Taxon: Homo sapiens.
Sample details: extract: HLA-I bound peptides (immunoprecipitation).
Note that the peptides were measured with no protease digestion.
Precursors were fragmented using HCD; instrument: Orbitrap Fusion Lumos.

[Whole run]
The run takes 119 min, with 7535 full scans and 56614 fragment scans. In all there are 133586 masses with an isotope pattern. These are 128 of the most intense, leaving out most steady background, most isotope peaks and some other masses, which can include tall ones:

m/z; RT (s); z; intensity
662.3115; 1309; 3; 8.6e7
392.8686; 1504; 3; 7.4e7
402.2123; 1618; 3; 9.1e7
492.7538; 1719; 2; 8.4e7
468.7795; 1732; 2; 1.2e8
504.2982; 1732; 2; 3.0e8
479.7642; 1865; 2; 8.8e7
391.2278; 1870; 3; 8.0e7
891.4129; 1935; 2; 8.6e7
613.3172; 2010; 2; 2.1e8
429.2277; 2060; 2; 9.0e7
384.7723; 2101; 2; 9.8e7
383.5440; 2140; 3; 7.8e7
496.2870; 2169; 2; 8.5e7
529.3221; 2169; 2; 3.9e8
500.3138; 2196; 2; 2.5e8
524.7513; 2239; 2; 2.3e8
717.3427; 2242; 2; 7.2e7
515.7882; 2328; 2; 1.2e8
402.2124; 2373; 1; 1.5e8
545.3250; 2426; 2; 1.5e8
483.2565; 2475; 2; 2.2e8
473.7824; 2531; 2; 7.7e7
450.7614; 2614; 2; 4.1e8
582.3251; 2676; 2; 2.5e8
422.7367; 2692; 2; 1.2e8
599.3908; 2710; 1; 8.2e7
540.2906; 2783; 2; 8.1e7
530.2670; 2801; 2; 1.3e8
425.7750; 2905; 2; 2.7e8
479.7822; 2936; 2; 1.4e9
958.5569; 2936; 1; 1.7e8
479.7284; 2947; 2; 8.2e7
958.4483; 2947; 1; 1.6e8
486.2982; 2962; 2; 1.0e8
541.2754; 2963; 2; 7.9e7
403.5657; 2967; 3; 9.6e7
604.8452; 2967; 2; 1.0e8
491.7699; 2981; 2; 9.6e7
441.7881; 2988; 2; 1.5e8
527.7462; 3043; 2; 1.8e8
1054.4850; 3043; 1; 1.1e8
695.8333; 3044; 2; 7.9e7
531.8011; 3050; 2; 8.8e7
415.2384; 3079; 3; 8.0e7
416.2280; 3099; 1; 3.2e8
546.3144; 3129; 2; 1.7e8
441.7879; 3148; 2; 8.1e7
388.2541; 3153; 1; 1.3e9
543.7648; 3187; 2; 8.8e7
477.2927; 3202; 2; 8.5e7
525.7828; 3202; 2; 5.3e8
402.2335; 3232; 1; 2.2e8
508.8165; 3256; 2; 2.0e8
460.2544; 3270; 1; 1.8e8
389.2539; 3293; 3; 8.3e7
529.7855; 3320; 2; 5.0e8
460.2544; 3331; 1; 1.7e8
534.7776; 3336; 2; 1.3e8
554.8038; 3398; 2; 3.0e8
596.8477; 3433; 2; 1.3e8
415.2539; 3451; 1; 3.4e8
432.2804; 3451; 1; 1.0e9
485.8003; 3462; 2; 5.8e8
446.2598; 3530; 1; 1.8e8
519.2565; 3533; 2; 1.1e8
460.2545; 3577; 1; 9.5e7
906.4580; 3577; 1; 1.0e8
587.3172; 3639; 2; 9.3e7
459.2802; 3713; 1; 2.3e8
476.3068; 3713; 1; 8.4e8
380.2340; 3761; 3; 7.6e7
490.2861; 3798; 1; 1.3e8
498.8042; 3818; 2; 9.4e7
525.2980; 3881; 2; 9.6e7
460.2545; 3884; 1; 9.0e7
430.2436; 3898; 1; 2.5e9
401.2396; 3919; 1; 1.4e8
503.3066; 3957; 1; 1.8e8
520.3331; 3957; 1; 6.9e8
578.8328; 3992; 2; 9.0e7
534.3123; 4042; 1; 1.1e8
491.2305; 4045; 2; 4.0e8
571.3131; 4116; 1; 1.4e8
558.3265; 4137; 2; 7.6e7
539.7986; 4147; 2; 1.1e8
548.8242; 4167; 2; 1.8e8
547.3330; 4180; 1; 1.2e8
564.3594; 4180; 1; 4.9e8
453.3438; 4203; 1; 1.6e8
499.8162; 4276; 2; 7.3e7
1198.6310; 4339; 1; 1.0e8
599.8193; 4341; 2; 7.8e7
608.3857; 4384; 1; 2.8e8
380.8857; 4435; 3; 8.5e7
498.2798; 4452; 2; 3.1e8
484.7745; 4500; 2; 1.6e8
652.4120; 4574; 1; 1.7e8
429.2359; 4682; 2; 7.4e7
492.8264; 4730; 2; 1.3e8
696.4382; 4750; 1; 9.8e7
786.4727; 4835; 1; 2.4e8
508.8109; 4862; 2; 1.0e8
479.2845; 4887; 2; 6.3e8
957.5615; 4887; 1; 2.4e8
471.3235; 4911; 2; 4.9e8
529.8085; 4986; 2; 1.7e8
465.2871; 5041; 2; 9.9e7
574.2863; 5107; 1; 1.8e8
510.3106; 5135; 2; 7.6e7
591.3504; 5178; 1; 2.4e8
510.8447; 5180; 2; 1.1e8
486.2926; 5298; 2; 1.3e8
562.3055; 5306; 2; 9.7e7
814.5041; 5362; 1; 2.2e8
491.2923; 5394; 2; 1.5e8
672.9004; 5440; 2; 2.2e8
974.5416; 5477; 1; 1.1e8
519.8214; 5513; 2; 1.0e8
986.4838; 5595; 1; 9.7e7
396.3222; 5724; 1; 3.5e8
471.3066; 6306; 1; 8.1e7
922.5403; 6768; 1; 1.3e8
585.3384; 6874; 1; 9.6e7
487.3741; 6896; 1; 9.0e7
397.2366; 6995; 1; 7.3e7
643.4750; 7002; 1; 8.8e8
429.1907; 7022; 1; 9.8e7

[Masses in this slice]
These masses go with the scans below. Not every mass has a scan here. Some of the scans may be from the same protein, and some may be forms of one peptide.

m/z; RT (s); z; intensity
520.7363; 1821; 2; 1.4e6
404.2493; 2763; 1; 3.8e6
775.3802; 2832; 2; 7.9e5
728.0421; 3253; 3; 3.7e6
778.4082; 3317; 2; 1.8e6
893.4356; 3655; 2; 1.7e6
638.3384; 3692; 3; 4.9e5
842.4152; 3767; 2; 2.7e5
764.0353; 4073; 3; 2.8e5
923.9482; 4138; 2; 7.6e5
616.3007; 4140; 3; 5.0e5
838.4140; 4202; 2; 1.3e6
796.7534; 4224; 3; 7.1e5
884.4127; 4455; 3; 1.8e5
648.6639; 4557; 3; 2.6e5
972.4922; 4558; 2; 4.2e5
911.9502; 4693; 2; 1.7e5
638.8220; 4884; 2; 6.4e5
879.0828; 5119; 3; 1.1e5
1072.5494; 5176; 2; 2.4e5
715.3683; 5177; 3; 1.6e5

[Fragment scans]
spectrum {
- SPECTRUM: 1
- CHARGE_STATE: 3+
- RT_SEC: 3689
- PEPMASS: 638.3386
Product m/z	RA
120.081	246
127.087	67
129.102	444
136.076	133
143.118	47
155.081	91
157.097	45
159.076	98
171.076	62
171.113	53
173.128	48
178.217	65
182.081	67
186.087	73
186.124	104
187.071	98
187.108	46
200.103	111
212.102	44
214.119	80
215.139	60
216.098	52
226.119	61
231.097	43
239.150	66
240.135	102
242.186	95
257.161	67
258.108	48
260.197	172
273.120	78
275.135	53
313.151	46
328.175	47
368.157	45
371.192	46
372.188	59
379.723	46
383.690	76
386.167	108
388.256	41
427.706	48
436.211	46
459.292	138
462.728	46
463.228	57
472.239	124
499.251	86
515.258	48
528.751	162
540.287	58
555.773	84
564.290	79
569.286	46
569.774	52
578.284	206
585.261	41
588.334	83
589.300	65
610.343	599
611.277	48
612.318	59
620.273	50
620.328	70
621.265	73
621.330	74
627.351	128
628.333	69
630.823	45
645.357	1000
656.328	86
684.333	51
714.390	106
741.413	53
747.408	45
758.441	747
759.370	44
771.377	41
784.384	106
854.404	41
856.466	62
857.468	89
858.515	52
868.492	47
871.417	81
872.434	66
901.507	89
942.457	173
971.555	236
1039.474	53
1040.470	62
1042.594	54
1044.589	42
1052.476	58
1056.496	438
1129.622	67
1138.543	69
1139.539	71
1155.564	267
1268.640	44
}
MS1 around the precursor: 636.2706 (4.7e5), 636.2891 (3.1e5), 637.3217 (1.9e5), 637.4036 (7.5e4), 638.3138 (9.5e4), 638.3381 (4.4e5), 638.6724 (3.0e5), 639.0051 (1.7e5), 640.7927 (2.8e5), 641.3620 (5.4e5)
Top hit: LKDDPSQSANVLGEAQKL, 0.98
From: Immunoglobulin G-binding protein A (spa, P38507, Staphylococcus aureus), a common contaminant
Annotation: internal LG-CO = 143.118, internal SA = 159.076, internal LG = 171.113, internal AN = 186.087, internal NV-CO = 186.124, internal GE = 187.071, internal AQ = 200.103, internal NV = 214.119, internal SQ = 216.098, b2 = 242.186, internal QK = 257.161, internal GEA = 258.108, y2 = 260.197, internal SAN = 273.120, internal PSQ = 313.151, internal LGEA = 371.192, internal SANV = 372.188, y7++ = 379.723, b7-H2O++ = 383.690, internal GEAQ = 386.167, y3 = 388.256, b8++ = 436.211, y4 = 459.292, b9-H2O++ = 462.728, b4 = 472.239, b10++ = 528.751, b5 = 569.286, b11-NH3++ = 569.774, b11++ = 578.284, internal PSQSAN = 585.261, y5 = 588.334, y6-H2O = 627.351, y6-NH3 = 628.333, y6 = 645.357, b6 = 656.328, y7-NH3 = 741.413, y7 = 758.441, b7 = 784.384, b8 = 871.417, b9 = 942.457, y9 = 971.555, b10-NH3 = 1039.474, b10-NH3 isotope = 1040.470, y10 = 1042.594, b10 = 1056.496, y11 = 1129.622, b11-NH3 = 1138.543, b11-NH3 isotope = 1139.539, b11 = 1155.564, b12 = 1268.640

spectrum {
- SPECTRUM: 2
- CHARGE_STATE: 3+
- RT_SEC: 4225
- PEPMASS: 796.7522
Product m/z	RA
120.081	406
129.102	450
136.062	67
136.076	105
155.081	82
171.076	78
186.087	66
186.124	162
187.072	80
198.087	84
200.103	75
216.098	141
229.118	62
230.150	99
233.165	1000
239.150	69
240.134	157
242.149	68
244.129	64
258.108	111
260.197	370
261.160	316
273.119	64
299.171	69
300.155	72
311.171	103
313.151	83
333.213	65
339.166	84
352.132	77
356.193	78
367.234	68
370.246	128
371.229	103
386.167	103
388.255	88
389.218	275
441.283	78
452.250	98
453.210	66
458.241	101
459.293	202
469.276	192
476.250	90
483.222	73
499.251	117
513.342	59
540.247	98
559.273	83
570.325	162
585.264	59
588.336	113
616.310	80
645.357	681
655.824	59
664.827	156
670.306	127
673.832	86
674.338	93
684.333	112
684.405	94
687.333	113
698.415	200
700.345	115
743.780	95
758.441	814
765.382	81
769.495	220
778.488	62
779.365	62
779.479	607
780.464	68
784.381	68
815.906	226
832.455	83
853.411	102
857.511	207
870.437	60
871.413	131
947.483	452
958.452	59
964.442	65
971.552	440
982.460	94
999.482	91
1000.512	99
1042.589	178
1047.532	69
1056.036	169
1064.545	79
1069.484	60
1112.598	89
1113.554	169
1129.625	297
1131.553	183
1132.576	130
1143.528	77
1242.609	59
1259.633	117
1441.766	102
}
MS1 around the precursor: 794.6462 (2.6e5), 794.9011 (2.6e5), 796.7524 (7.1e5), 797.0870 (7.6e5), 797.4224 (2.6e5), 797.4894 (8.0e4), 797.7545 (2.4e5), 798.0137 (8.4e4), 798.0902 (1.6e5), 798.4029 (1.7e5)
Relative to scan 1, this peptide measures about 475.24 Da heavier. Shared peaks include scan 1's y3, y4, y5, y6, y7, y9, y10 and y11. Shifted by that mass, divided by the ion's charge: scan 1's b4 to 947.483 (b8 here), b7 to 1259.633 (b11 here), b8++ to 673.832 (b12++ here), b11++ to 815.906 (b15++ here).
Top hit: FIQSLKDDPSQSANVLGEAQKL, 0.99
From: Immunoglobulin G-binding protein A (spa, P38507, Staphylococcus aureus), a common contaminant
Annotation: imm(F) = 120.081, internal AN = 186.087, internal GE = 187.072, internal QS-H2O = 198.087, internal AQ = 200.103, internal QS = 216.098, y4++ = 230.150, a2 = 233.165, internal IQ = 242.149, internal KD = 244.129, internal GEA = 258.108, y2 = 260.197, b2 = 261.160, internal SAN = 273.119, internal LGE = 300.155, internal PSQ = 313.151, y3-H2O = 370.246, y3-NH3 = 371.229, internal GEAQ = 386.167, y3 = 388.255, b3 = 389.218, y4-H2O = 441.283, b4-H2O = 458.241, y4 = 459.293, b4 = 476.250, y5-H2O = 570.325, internal PSQSAN = 585.264, y5 = 588.336, y6 = 645.357, b12-H2O++ = 664.827, b12++ = 673.832, b12++ isotope = 674.338, b13-H2O++ = 700.345, y7 = 758.441, b15++ = 815.906, b7 = 832.455, y8 = 857.511, b8 = 947.483, y9 = 971.552, y19++ = 1000.512, y10 = 1042.589, y20++ = 1064.545, y11-NH3 = 1112.598, b10-H2O = 1113.554, y11 = 1129.625, b11-NH3 = 1242.609, b11 = 1259.633, y14 = 1441.766

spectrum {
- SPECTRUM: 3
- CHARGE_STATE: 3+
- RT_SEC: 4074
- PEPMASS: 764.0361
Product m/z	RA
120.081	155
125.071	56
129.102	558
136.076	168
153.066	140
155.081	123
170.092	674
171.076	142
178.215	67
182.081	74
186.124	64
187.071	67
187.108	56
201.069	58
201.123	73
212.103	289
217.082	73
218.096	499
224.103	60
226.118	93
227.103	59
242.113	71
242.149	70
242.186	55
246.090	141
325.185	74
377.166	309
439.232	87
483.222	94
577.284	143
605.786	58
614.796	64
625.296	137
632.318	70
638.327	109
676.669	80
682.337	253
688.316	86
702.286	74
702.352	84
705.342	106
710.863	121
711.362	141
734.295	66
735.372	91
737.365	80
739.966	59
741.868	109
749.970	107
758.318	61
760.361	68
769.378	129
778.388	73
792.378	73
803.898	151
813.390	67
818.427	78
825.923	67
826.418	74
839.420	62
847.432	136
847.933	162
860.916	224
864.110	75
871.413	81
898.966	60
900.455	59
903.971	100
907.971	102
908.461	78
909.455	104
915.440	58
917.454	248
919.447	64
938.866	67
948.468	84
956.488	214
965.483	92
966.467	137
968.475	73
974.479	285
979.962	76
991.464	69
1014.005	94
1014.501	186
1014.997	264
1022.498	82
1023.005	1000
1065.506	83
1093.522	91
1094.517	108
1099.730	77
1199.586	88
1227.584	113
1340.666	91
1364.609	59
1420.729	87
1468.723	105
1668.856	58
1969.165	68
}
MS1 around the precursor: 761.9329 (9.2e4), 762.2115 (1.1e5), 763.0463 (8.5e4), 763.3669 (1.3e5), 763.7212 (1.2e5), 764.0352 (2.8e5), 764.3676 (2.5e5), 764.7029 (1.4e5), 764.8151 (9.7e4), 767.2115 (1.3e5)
Top hit: NMPNLNADQRNGFIQSLKDD, 0.99
From: Immunoglobulin G-binding protein A (spa, P38507, Staphylococcus aureus), a common contaminant
Annotation: imm(F) = 120.081, a2 = 218.096, b2 = 246.090, internal PNL = 325.185, y3 = 377.166, internal PNLN = 439.232, y5 = 577.284, internal PNLNAD = 625.296, y11-NH3++ = 638.327, y18+++ = 682.337, y6-NH3 = 688.316, y12-NH3++ = 702.352, y6 = 705.342, y12++ = 710.863, y12++ isotope = 711.362, y14++ = 803.898, y7 = 818.427, y15++ = 860.916, y16-H2O++ = 908.461, y16++ = 917.454, y8-NH3 = 948.468, y8 = 965.483, y17++ = 974.479, y18-H2O++ = 1014.005, y18-NH3++ = 1014.501, y18-NH3++ isotope = 1014.997, y18++ = 1023.005, y12 = 1420.729

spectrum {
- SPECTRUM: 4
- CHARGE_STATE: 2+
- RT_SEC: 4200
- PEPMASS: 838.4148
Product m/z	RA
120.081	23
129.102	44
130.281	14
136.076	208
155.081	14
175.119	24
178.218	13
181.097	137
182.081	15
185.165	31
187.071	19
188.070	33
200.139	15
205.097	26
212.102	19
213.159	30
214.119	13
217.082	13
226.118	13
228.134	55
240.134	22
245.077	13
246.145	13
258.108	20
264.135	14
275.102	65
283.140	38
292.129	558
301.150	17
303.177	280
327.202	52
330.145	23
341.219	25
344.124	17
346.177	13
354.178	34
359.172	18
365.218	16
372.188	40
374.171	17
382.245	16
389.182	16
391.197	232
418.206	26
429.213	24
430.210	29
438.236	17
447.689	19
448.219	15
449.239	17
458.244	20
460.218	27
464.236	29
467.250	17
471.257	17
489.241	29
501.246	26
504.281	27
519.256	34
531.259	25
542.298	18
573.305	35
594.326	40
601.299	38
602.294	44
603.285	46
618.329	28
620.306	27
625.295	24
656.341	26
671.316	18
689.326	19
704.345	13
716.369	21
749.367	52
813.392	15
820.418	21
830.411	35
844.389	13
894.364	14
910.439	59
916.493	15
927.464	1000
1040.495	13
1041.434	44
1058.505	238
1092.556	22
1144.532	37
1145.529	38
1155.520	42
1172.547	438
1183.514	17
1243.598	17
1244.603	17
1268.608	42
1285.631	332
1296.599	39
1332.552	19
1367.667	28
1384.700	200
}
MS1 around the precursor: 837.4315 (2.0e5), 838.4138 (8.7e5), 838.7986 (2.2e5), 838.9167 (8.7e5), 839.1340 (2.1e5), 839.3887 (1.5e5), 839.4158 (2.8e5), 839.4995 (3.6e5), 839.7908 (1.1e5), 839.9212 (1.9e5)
Top hit: YQVLNMPNLNADQR, 0.99
From: Immunoglobulin G-binding protein A (spa, P38507, Staphylococcus aureus), a common contaminant
Annotation: imm(Y) = 136.076, y1 = 175.119, internal VL-CO = 185.165, internal AD = 187.071, internal QV-CO = 200.139, internal PN = 212.102, internal VL = 213.159, internal QV = 228.134, a2 = 264.135, b2-NH3 = 275.102, b2 = 292.129, y2 = 303.177, internal VLN = 327.202, internal QVL = 341.219, internal LNM = 359.172, b3-NH3 = 374.171, b3 = 391.197, y3 = 418.206, internal VLNM = 458.244, y8++ = 464.236, y4 = 489.241, b4 = 504.281, b5-NH3 = 601.299, y5 = 603.285, b5 = 618.329, internal PNLNAD = 625.295, y6 = 716.369, b6 = 749.367, y7-NH3 = 813.392, y7 = 830.411, y8-NH3 = 910.439, y8 = 927.464, y9-H2O = 1040.495, y9 = 1058.505, y10-NH3 = 1155.520, y10 = 1172.547, y11-NH3 = 1268.608, y11 = 1285.631, y12-NH3 = 1367.667, y12 = 1384.700

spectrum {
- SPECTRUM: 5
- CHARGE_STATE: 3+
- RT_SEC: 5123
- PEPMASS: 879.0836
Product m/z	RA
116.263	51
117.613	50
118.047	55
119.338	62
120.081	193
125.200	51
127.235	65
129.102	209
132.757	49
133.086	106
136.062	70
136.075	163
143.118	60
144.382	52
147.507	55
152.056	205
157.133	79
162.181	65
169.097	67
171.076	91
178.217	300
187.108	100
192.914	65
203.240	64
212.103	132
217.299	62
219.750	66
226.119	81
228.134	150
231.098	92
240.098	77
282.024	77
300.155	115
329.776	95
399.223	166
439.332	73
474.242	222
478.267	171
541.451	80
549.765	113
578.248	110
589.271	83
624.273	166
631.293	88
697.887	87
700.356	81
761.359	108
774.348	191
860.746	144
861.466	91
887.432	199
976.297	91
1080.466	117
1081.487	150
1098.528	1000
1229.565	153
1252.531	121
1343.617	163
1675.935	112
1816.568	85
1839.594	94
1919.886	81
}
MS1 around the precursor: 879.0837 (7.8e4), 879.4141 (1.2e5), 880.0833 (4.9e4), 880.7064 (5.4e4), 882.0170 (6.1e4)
Top hit: EAQQNAFYQVLNMPNLNADQRNG, 0.90
From: Immunoglobulin G-binding protein A (spa, P38507, Staphylococcus aureus), a common contaminant
Annotation: imm(F) = 120.081, imm(Y) = 136.075, y4 = 474.242, y10++ = 549.765, y5 = 589.271, b6-H2O = 624.273, y7 = 774.348, y8 = 887.432, b9 = 1080.466, y10-NH3 = 1081.487, y10 = 1098.528, y11 = 1229.565, y12 = 1343.617

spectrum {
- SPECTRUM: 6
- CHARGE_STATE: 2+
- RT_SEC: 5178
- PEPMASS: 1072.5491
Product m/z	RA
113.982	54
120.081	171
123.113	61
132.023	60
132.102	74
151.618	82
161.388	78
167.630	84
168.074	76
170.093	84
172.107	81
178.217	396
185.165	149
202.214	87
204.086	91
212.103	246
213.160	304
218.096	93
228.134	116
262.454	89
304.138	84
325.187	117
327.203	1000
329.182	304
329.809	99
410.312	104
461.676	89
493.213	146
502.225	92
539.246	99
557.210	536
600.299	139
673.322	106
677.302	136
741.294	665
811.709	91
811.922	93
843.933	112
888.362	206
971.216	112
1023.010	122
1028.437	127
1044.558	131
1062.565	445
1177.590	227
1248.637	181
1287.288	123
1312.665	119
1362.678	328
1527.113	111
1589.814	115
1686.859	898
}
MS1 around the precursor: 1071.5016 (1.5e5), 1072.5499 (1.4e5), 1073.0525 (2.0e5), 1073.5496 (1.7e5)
Top hit: VLNMPNLNADQRNGFIQSL, 0.99
From: Immunoglobulin G-binding protein A (spa, P38507, Staphylococcus aureus), a common contaminant
Annotation: imm(F) = 120.081, y1 = 132.102, a2 = 185.165, internal PN = 212.103, b2 = 213.160, internal LN = 228.134, internal PNL = 325.187, b3 = 327.203, y3-H2O = 329.182, y12-NH3++ = 673.322, y15++ = 843.933, y18++ = 1023.010, y9-H2O = 1044.558, y9 = 1062.565, y10 = 1177.590, y11 = 1248.637, y12 = 1362.678, y14 = 1589.814, y15 = 1686.859

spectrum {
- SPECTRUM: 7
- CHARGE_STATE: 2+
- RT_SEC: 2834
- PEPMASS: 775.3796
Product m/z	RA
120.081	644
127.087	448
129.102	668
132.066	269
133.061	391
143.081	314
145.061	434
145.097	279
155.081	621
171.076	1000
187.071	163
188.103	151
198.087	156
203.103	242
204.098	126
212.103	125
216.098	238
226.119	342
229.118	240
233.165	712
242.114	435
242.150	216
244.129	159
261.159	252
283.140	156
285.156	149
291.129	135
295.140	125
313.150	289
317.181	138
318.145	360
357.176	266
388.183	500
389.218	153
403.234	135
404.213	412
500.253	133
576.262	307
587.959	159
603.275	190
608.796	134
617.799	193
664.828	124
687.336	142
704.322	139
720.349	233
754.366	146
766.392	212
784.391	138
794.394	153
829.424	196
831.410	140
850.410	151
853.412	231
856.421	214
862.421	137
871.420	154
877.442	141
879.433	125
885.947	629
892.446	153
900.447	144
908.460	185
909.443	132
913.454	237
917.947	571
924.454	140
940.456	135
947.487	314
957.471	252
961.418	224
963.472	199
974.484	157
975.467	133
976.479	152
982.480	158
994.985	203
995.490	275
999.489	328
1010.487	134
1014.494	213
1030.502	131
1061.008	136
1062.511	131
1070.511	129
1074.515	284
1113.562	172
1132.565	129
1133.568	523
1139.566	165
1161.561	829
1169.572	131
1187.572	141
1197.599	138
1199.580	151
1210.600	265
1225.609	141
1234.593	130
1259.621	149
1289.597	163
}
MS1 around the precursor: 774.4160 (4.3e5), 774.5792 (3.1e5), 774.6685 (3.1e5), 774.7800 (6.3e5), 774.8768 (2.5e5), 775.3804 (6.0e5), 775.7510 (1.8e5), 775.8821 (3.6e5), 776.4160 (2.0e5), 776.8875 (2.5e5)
Compared with scan 2, the neutral mass is about 838.49 Da lighter. Recurring here: scan 2's b2, b3, b8 and b11. Moved by the same mass: scan 2's y9 to 133.061 (y1 here), y10 to 204.098 (y2 here), y11 to 291.129 (y3 here), y14 to 603.275 (y6 here).
Top hit: FIQSLKDDPSQSAN, 0.99
From: Immunoglobulin G-binding protein A (spa, P38507, Staphylococcus aureus), a common contaminant
Annotation: imm(F) = 120.081, y1 = 133.061, y2-NH3 = 187.071, y2 = 204.098, a2 = 233.165, b2 = 261.159, y3 = 291.129, internal PSQ-H2O = 295.140, internal PSQ = 313.150, b3 = 389.218, y6 = 603.275, b12-H2O++ = 664.828, b8 = 947.487, y9 = 961.418, y10 = 1074.515, b10-H2O = 1113.562, b11 = 1259.621, y12 = 1289.597

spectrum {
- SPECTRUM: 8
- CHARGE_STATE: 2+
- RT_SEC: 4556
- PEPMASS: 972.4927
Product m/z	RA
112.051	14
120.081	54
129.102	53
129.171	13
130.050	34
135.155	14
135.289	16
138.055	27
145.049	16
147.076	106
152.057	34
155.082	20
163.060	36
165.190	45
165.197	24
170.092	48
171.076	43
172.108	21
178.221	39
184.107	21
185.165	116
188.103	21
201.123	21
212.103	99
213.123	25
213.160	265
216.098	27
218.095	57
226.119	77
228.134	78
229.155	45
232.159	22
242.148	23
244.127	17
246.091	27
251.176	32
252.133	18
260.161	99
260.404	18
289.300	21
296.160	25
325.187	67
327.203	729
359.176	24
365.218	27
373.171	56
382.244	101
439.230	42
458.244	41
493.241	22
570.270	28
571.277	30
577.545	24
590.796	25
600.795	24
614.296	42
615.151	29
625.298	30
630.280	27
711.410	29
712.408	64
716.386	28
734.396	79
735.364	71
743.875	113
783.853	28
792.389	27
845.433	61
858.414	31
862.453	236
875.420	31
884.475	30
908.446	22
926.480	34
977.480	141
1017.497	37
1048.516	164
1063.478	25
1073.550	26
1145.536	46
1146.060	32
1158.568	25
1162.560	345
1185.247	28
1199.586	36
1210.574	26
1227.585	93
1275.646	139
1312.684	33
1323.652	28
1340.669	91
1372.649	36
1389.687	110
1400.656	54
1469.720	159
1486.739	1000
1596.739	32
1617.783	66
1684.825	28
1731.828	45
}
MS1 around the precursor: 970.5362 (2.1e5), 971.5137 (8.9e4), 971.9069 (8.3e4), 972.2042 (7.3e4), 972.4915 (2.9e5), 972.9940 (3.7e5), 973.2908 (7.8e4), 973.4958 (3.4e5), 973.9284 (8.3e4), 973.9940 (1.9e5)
Against scan 6, this peptide measures about 200.11 Da lighter. Recurring here: that scan's b2 and b3. Shifted by that mass: that scan's y9 to 862.453 (y7 here), y10 to 977.480 (y8 here), y11 to 1048.516 (y9 here), y12 to 1162.560 (y10 here), y14 to 1389.687 (y12 here).
Top hit: VLNMPNLNADQRNGFIQ, 0.99
From: Immunoglobulin G-binding protein A (spa, P38507, Staphylococcus aureus), a common contaminant
Annotation: imm(F) = 120.081, y1-NH3 = 130.050, y1 = 147.076, internal PN-CO = 184.107, a2 = 185.165, internal PN = 212.103, b2 = 213.160, internal NM-CO = 218.095, internal LN = 228.134, y2-H2O = 242.148, internal NM = 246.091, y2 = 260.161, internal PNL = 325.187, b3 = 327.203, internal LNM = 359.176, internal PNLN = 439.230, b4 = 458.244, internal PNLNAD = 625.298, y6 = 734.396, y13-NH3++ = 735.364, y13++ = 743.875, y7-NH3 = 845.433, y7 = 862.453, y8 = 977.480, y9 = 1048.516, y10-NH3 = 1145.536, y10 = 1162.560, y11 = 1275.646, y12-NH3 = 1372.649, y12 = 1389.687, y13-NH3 = 1469.720, y13 = 1486.739, y14 = 1617.783, b15 = 1684.825, y15 = 1731.828

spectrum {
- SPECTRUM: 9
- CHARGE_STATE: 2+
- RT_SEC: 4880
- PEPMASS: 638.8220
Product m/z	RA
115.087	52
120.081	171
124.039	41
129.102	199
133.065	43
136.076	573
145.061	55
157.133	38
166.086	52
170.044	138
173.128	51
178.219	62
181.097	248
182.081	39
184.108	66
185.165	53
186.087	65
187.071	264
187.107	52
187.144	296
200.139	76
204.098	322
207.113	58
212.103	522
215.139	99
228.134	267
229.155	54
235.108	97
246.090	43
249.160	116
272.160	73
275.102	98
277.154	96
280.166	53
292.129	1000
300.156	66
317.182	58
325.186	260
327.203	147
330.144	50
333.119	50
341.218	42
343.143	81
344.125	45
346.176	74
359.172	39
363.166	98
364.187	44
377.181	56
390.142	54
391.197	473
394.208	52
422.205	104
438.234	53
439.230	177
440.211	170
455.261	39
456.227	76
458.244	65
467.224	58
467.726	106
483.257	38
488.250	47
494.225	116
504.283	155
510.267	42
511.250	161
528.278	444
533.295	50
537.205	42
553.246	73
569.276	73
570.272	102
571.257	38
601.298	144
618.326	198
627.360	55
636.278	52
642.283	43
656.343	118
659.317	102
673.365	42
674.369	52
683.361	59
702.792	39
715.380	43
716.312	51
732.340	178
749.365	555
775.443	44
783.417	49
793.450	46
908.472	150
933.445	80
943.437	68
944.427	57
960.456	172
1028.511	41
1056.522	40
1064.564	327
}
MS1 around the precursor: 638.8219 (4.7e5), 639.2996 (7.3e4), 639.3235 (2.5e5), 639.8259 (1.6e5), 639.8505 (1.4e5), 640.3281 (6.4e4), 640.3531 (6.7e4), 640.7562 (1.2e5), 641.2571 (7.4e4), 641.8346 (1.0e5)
Compared with scan 4, this peptide measures about 399.19 Da lighter. The peaks in common include that scan's b2, b3, b4, b5 and b6. Moved by the same mass: scan 4's y5 to 204.098 (y2 here), y6 to 317.182 (y3 here), y8 to 528.278 (y5 here), y9 to 659.317 (y6 here).
Top hit: YQVLNMPNLNA, 0.99
From: Immunoglobulin G-binding protein A (spa, P38507, Staphylococcus aureus), a common contaminant
Annotation: imm(Y) = 136.076, internal PN-CO = 184.108, y2-H2O = 186.087, y2-NH3 = 187.071, internal QV-CO = 200.139, y2 = 204.098, internal PN = 212.103, internal QV = 228.134, internal NM = 246.090, b2-NH3 = 275.102, b2 = 292.129, y3-NH3 = 300.156, y3 = 317.182, internal PNL = 325.186, internal VLN = 327.203, internal QVL = 341.218, internal NMP = 343.143, internal LNM = 359.172, b3 = 391.197, internal PNLN = 439.230, internal QVLN = 455.261, internal LNMP = 456.227, internal VLNM = 458.244, b4 = 504.283, y5-NH3 = 511.250, y5 = 528.278, b5-NH3 = 601.298, b5 = 618.326, y6 = 659.317, b6-NH3 = 732.340, b6 = 749.365, b8-NH3 = 943.437, b8 = 960.456, b9-NH3 = 1056.522

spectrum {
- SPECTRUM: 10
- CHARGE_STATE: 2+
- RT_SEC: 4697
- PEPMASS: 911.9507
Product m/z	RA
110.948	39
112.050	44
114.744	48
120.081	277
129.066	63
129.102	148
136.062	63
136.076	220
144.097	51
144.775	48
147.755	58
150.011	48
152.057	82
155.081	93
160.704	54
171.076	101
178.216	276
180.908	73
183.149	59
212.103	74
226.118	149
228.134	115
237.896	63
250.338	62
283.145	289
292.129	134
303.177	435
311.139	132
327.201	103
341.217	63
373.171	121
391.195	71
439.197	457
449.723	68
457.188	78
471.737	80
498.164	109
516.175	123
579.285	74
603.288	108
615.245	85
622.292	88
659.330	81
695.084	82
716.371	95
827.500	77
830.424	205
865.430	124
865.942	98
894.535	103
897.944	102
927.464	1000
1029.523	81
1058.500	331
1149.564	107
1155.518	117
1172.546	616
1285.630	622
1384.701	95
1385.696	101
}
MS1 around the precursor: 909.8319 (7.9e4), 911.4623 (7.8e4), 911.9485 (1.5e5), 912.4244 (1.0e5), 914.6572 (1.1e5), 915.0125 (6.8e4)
Against scan 4, the neutral mass is about 147.07 Da heavier. Recurring here: that scan's y2, y5, y6, y8, y9, y10, y11 and y12. Shifted by that mass: scan 4's b2 to 439.197 (b3 here).
Top hit: FYQVLNMPNLNADQR, 0.99
From: Immunoglobulin G-binding protein A (spa, P38507, Staphylococcus aureus), a common contaminant
Annotation: imm(F) = 120.081, imm(Y) = 136.076, internal PN = 212.103, internal QV = 228.134, a2 = 283.145, internal YQ = 292.129, y2 = 303.177, b2 = 311.139, internal VLN = 327.201, internal QVL = 341.217, internal YQV = 391.195, b3 = 439.197, internal NMPN = 457.188, y5 = 603.288, y6 = 716.371, y8 = 927.464, y9 = 1058.500, y10-NH3 = 1155.518, y10 = 1172.546, y11 = 1285.630, y12 = 1384.701, y12 isotope = 1385.696

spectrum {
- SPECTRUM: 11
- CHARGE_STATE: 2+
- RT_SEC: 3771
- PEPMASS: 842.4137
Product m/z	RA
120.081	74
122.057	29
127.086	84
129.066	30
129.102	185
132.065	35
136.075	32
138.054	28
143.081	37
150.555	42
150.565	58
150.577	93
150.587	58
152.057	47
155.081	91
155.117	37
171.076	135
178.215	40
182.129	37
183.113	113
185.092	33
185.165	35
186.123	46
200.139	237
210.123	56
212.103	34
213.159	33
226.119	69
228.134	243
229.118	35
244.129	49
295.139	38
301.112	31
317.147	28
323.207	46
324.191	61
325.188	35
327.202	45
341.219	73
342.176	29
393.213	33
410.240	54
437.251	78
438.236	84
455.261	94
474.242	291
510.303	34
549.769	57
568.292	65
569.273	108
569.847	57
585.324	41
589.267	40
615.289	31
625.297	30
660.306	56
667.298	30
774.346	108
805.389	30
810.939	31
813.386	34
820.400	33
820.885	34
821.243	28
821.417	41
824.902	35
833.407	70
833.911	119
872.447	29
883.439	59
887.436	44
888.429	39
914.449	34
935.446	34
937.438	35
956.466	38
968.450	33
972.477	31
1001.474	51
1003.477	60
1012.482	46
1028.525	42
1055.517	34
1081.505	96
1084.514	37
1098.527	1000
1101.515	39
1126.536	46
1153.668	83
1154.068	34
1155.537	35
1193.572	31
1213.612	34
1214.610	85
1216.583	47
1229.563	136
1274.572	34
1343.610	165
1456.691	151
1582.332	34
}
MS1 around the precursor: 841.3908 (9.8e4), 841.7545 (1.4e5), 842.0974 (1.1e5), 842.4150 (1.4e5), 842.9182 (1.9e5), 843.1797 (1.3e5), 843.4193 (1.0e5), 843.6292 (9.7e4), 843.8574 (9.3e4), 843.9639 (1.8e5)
Compared with scan 5, the neutral mass is about 951.42 Da lighter. Recurring here: that scan's y4, y5, y7, y8, y10, y10++, y11 and y12.
Top hit: QVLNMPNLNADQRNG, 0.99
From: Immunoglobulin G-binding protein A (spa, P38507, Staphylococcus aureus), a common contaminant
Annotation: internal VL-CO = 185.165, a2 = 200.139, b2-H2O = 210.123, internal PN = 212.103, internal VL = 213.159, b2 = 228.134, internal NAD = 301.112, b3-H2O = 323.207, b3-NH3 = 324.191, internal PNL = 325.188, internal VLN = 327.202, b3 = 341.219, internal NLN = 342.176, b4-H2O = 437.251, b4-NH3 = 438.236, b4 = 455.261, y4 = 474.242, y10++ = 549.769, b5-H2O = 568.292, b5-NH3 = 569.273, y5 = 589.267, y11++ = 615.289, internal PNLNAD = 625.297, y6 = 660.306, y7 = 774.346, p-H2O++ = 833.407, p-H2O++ isotope = 833.911, y8 = 887.436, y9 = 1001.474, y10-NH3 = 1081.505, y10 = 1098.527, y11 = 1229.563, y12 = 1343.610, y13 = 1456.691

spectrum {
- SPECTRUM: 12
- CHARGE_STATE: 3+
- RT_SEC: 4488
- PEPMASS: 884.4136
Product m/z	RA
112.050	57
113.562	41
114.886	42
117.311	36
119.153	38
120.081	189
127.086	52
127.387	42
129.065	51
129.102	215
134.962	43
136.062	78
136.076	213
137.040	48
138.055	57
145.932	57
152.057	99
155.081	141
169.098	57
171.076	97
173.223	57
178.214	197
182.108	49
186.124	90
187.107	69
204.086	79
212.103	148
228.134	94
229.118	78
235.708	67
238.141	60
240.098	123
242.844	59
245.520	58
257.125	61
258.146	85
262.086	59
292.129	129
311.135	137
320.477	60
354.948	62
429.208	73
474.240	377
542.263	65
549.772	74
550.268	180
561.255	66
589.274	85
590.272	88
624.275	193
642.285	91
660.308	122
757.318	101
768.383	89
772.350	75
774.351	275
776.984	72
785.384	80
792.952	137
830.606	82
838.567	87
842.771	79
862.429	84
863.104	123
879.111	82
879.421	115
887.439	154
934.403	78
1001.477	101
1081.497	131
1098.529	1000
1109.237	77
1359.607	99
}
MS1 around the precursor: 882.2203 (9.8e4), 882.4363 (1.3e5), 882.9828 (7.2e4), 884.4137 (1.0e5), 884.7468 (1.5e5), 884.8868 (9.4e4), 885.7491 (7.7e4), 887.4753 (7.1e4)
Compared with scan 5, the neutral mass is about 15.99 Da heavier. Recurring here: that scan's y4, y5, y7, y8, y10 and y10++. Shifted by that mass: that scan's y12 to 1359.607.
Top hit: EAQQNAFYQVLNM(ox)PNLNADQRNG, 0.90
From: Immunoglobulin G-binding protein A (spa, P38507, Staphylococcus aureus), a common contaminant
Annotation: imm(F) = 120.081, imm(Y) = 136.076, internal PN = 212.103, internal QV = 228.134, internal QQ = 257.125, internal NM(ox) = 262.086, internal YQ = 292.129, b3-H2O = 311.135, y4 = 474.240, y10++ = 549.772, y5 = 589.274, b6-H2O = 624.275, b6 = 642.285, y6 = 660.308, y7-NH3 = 757.318, y7 = 774.351, y8 = 887.439, b8-H2O = 934.403, y9 = 1001.477, y10-NH3 = 1081.497, y10 = 1098.529, y12 = 1359.607

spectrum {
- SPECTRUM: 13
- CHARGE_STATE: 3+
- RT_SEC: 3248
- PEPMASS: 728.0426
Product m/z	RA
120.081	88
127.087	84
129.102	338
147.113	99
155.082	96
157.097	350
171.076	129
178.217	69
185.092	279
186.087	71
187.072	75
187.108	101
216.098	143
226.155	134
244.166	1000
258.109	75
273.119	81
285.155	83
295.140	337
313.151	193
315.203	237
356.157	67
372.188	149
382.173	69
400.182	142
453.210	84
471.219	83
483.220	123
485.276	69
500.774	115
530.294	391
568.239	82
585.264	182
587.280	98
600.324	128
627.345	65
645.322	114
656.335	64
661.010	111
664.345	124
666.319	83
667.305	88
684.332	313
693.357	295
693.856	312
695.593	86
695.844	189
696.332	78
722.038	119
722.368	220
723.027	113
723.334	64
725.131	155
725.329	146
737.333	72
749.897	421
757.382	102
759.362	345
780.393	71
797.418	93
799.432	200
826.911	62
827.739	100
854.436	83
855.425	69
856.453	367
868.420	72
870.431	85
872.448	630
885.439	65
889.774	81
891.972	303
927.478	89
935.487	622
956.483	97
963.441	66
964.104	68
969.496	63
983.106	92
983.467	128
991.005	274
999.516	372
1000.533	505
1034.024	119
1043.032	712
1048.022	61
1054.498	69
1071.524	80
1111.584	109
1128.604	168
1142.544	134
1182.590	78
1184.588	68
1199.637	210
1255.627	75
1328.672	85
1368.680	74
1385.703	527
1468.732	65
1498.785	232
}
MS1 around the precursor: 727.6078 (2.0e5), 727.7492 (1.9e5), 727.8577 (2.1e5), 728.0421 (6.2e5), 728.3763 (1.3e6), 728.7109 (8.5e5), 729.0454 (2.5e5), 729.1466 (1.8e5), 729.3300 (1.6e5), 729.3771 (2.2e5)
Top hit: PSQSANVLGEAQKLNDSQAPK, 0.99
From: Immunoglobulin G-binding protein A (spa, P38507, Staphylococcus aureus), a common contaminant
Annotation: y1-H2O = 129.102, y1 = 147.113, a2 = 157.097, b2 = 185.092, internal AN = 186.087, internal GE = 187.072, internal SQ = 216.098, y2-H2O = 226.155, y2 = 244.166, internal GEA = 258.109, internal SAN = 273.119, a3 = 285.155, b3-H2O = 295.140, b3 = 313.151, y3 = 315.203, a4 = 372.188, b4-H2O = 382.173, b4 = 400.182, b5-H2O = 453.210, b5 = 471.219, y9++ = 500.774, y5 = 530.294, b6-NH3 = 568.239, b6 = 585.264, y11++ = 600.324, y6 = 645.322, y12-NH3++ = 656.335, b7-H2O = 666.319, b7-NH3 = 667.305, b7 = 684.332, y13++ = 693.357, y13++ isotope = 693.856, p-H2O+++ = 722.038, p-NH3+++ = 722.368, y14++ = 749.897, y7 = 759.362, b8-NH3 = 780.393, b8 = 797.418, y15++ = 799.432, b16++ = 826.911, b9 = 854.436, y8-NH3 = 855.425, y16++ = 856.453, b17++ = 870.431, y8 = 872.448, y17++ = 891.972, y18++ = 935.487, y19-NH3++ = 991.005, y19++ = 999.516, y9 = 1000.533, y20-H2O++ = 1034.024, y20++ = 1043.032, y10-NH3 = 1111.584, y10 = 1128.604, y11 = 1199.637, y12 = 1328.672, y13-NH3 = 1368.680, y13 = 1385.703, y14 = 1498.785

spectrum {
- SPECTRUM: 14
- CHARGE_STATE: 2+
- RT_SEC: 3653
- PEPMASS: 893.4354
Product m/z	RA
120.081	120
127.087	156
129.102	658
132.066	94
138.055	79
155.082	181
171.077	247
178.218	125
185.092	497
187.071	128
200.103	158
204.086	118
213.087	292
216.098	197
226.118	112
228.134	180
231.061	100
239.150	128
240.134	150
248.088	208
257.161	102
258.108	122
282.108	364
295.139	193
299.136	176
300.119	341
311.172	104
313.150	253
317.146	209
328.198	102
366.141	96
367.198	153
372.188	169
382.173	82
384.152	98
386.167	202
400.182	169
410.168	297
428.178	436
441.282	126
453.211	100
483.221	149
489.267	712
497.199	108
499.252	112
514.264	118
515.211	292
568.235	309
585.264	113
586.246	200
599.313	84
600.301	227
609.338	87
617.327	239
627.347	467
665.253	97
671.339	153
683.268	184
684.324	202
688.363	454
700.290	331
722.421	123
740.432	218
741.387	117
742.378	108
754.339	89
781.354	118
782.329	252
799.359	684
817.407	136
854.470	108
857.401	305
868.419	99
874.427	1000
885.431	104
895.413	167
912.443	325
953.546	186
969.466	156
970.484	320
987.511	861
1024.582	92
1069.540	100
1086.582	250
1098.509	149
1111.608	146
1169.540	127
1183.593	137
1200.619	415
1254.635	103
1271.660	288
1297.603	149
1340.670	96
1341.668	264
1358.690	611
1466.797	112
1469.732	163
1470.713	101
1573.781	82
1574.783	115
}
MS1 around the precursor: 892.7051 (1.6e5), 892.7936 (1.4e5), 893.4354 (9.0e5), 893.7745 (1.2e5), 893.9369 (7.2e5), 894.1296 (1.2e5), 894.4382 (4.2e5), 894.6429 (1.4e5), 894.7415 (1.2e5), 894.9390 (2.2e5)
Top hit: DPSQSANVLGEAQKLND, 0.98
From: Immunoglobulin G-binding protein A (spa, P38507, Staphylococcus aureus), a common contaminant
Annotation: a2 = 185.092, internal GE = 187.071, internal AQ = 200.103, b2 = 213.087, internal SQ = 216.098, internal LN = 228.134, y2-NH3 = 231.061, y2 = 248.088, internal QK = 257.161, internal GEA = 258.108, b3-H2O = 282.108, internal PSQ-H2O = 295.139, b3 = 300.119, internal PSQ = 313.150, internal AQK = 328.198, internal SANV = 372.188, internal GEAQ = 386.167, a4 = 400.182, b4-H2O = 410.168, b4 = 428.178, internal AQKL = 441.282, y4 = 489.267, b5-H2O = 497.199, b5 = 515.211, b6-H2O = 568.235, internal PSQSAN = 585.264, b6 = 586.246, y5-H2O = 599.313, y5-NH3 = 600.301, y5 = 617.327, y6-NH3 = 671.339, b7-NH3 = 683.268, y6 = 688.363, b7 = 700.290, b8-H2O = 781.354, b8-NH3 = 782.329, b8 = 799.359, y7 = 817.407, y8-NH3 = 857.401, y8 = 874.427, b9-NH3 = 895.413, b9 = 912.443, b10 = 969.466, y9-NH3 = 970.484, y9 = 987.511, y10 = 1086.582, b11 = 1098.509, b12 = 1169.540, y11-NH3 = 1183.593, y11 = 1200.619, y12-NH3 = 1254.635, y12 = 1271.660, b13 = 1297.603, y13-H2O = 1340.670, y13-NH3 = 1341.668, y13 = 1358.690, y14-NH3 = 1469.732, y15 = 1573.781, y15 isotope = 1574.783

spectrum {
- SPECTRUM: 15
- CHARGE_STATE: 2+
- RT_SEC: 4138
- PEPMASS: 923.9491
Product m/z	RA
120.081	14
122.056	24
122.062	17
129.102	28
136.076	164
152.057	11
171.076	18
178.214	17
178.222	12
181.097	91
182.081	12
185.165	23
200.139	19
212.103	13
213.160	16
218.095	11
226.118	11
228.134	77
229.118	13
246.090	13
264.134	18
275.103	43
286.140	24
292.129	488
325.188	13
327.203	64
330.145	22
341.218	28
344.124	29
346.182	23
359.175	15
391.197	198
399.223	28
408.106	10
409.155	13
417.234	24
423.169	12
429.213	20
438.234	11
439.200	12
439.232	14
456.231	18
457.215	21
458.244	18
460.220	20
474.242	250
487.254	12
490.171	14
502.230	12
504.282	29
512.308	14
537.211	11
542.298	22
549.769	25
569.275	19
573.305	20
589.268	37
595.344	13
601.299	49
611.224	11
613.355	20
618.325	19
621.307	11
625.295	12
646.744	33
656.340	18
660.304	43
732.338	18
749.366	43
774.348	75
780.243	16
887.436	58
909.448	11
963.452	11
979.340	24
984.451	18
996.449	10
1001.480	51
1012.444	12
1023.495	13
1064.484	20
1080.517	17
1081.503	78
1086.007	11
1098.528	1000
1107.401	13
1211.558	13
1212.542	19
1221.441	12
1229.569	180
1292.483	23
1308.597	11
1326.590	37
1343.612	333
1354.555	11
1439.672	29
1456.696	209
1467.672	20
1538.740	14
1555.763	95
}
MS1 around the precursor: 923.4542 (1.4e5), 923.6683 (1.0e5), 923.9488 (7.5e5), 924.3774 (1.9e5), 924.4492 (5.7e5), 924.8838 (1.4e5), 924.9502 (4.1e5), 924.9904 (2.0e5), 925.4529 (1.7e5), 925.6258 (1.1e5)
Compared with scan 11, the neutral mass is about 163.07 Da heavier. Recurring here: that scan's y7, y8, y9, y10, y10++, y11, y12 and y13. Shifted by that mass: that scan's b2 to 391.197 (b3 here), b3 to 504.282 (b4 here), b4 to 618.325 (b5 here).
Top hit: YQVLNMPNLNADQRNG, 0.99
From: Immunoglobulin G-binding protein A (spa, P38507, Staphylococcus aureus), a common contaminant
Annotation: imm(Y) = 136.076, internal VL-CO = 185.165, internal QV-CO = 200.139, internal PN = 212.103, internal VL = 213.160, internal NM-CO = 218.095, internal QV = 228.134, internal NM = 246.090, a2 = 264.134, b2-NH3 = 275.103, b2 = 292.129, internal PNL = 325.188, internal VLN = 327.203, internal QVL = 341.218, y3 = 346.182, internal LNM = 359.175, b3 = 391.197, internal PNLN = 439.232, y4-H2O = 456.231, y4-NH3 = 457.215, internal VLNM = 458.244, y4 = 474.242, b4-NH3 = 487.254, b4 = 504.282, y10++ = 549.769, y5 = 589.268, b5-NH3 = 601.299, b5 = 618.325, internal PNLNAD = 625.295, y6 = 660.304, b6-NH3 = 732.338, b6 = 749.366, y7 = 774.348, y8 = 887.436, y9-NH3 = 984.451, y9 = 1001.480, y10-H2O = 1080.517, y10-NH3 = 1081.503, y10 = 1098.528, y11-H2O = 1211.558, y11-NH3 = 1212.542, y11 = 1229.569, y12-NH3 = 1326.590, y12 = 1343.612, y13-NH3 = 1439.672, y13 = 1456.696, y14-NH3 = 1538.740, y14 = 1555.763

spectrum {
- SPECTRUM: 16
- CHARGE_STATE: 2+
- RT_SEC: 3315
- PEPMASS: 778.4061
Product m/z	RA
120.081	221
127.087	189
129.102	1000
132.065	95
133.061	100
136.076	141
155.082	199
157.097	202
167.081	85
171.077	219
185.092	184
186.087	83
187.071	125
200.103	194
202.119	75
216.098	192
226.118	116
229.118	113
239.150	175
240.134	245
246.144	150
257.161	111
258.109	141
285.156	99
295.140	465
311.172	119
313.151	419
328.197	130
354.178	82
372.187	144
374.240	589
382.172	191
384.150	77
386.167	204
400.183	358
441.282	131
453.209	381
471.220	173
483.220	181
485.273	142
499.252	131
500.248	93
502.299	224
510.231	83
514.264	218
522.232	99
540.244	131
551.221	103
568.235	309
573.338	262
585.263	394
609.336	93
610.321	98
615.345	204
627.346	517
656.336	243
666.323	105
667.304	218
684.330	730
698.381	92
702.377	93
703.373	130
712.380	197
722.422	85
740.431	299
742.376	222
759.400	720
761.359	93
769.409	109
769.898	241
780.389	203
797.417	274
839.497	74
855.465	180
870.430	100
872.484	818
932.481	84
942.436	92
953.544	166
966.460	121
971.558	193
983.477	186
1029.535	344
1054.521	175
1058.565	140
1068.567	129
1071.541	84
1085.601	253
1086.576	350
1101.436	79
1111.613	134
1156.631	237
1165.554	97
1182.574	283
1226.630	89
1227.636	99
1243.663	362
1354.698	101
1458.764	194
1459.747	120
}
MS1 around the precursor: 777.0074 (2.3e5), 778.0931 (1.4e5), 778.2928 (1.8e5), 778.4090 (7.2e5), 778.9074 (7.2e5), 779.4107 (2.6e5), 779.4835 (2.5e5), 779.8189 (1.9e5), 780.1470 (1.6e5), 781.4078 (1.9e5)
Compared with scan 13, this peptide measures about 626.31 Da lighter. Shared peaks include scan 13's b2, b3, b4, b5, b6, b7 and b8. Moved by the same mass: scan 13's y8 to 246.144 (y2 here), y10 to 502.299 (y4 here), y11 to 573.338 (y5 here), y12 to 702.377 (y6 here), y13 to 759.400 (y7 here).
Top hit: PSQSANVLGEAQKLN, 0.99
From: Immunoglobulin G-binding protein A (spa, P38507, Staphylococcus aureus), a common contaminant
Annotation: y1 = 133.061, a2 = 157.097, b2-H2O = 167.081, b2 = 185.092, internal AN = 186.087, internal GE = 187.071, internal AQ = 200.103, internal SQ = 216.098, y2-NH3 = 229.118, y2 = 246.144, internal QK = 257.161, internal GEA = 258.109, a3 = 285.156, b3-H2O = 295.140, b3 = 313.151, internal AQK = 328.197, a4 = 372.187, y3 = 374.240, b4-H2O = 382.172, internal GEAQ = 386.167, b4 = 400.183, internal AQKL = 441.282, b5-H2O = 453.209, b5 = 471.220, y4-NH3 = 485.273, y4 = 502.299, b6-NH3 = 568.235, y5 = 573.338, b6 = 585.263, a7 = 656.336, b7-H2O = 666.323, b7-NH3 = 667.304, b7 = 684.330, y6 = 702.377, b14-H2O++ = 703.373, b14++ = 712.380, y7-NH3 = 742.376, y7 = 759.400, p-H2O++ = 769.409, p-NH3++ = 769.898, b8-NH3 = 780.389, b8 = 797.417, y8-NH3 = 855.465, y8 = 872.484, y9-H2O = 953.544, b10-NH3 = 966.460, y9 = 971.558, b10 = 983.477, b11 = 1054.521, y10-NH3 = 1068.567, y10 = 1085.601, y11 = 1156.631, b12-NH3 = 1165.554, b12 = 1182.574, y12-NH3 = 1226.630, y12-NH3 isotope = 1227.636, y12 = 1243.663, y13-NH3 = 1354.698, y14 = 1458.764

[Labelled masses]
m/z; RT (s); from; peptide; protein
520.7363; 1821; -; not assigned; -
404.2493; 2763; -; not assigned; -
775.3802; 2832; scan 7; FIQSLKDDPSQSAN; spa of Staphylococcus aureus, a contaminant
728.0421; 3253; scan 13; PSQSANVLGEAQKLNDSQAPK; spa of Staphylococcus aureus, a contaminant
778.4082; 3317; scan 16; PSQSANVLGEAQKLN; spa of Staphylococcus aureus, a contaminant
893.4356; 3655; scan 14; DPSQSANVLGEAQKLND; spa of Staphylococcus aureus, a contaminant
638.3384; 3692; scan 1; LKDDPSQSANVLGEAQKL; spa of Staphylococcus aureus, a contaminant
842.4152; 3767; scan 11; QVLNMPNLNADQRNG; spa of Staphylococcus aureus, a contaminant
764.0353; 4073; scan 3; NMPNLNADQRNGFIQSLKDD; spa of Staphylococcus aureus, a contaminant
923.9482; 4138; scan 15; YQVLNMPNLNADQRNG; spa of Staphylococcus aureus, a contaminant
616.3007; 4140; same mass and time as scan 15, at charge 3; YQVLNMPNLNADQRNG; spa of Staphylococcus aureus, a contaminant
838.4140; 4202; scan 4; YQVLNMPNLNADQR; spa of Staphylococcus aureus, a contaminant
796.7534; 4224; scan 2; FIQSLKDDPSQSANVLGEAQKL; spa of Staphylococcus aureus, a contaminant
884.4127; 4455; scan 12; EAQQNAFYQVLNM(ox)PNLNADQRNG; spa of Staphylococcus aureus, a contaminant
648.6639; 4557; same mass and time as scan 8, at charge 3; VLNMPNLNADQRNGFIQ; spa of Staphylococcus aureus, a contaminant
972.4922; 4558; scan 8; VLNMPNLNADQRNGFIQ; spa of Staphylococcus aureus, a contaminant
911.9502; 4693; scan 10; FYQVLNMPNLNADQR; spa of Staphylococcus aureus, a contaminant
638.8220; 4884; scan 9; YQVLNMPNLNA; spa of Staphylococcus aureus, a contaminant
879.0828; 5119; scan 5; EAQQNAFYQVLNMPNLNADQRNG; spa of Staphylococcus aureus, a contaminant
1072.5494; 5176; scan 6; VLNMPNLNADQRNGFIQSL; spa of Staphylococcus aureus, a contaminant
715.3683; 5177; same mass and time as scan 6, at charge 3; VLNMPNLNADQRNGFIQSL; spa of Staphylococcus aureus, a contaminant

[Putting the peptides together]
- Scans 1, 2, 3, 4, 5, 6, 7, 8, 9, 10, 11, 12, 13, 14, 15 and 16: 15 peptides of Immunoglobulin G-binding protein A (spa, P38507, Staphylococcus aureus), a common contaminant. These scans cover residues 41-92 of its 508 residues.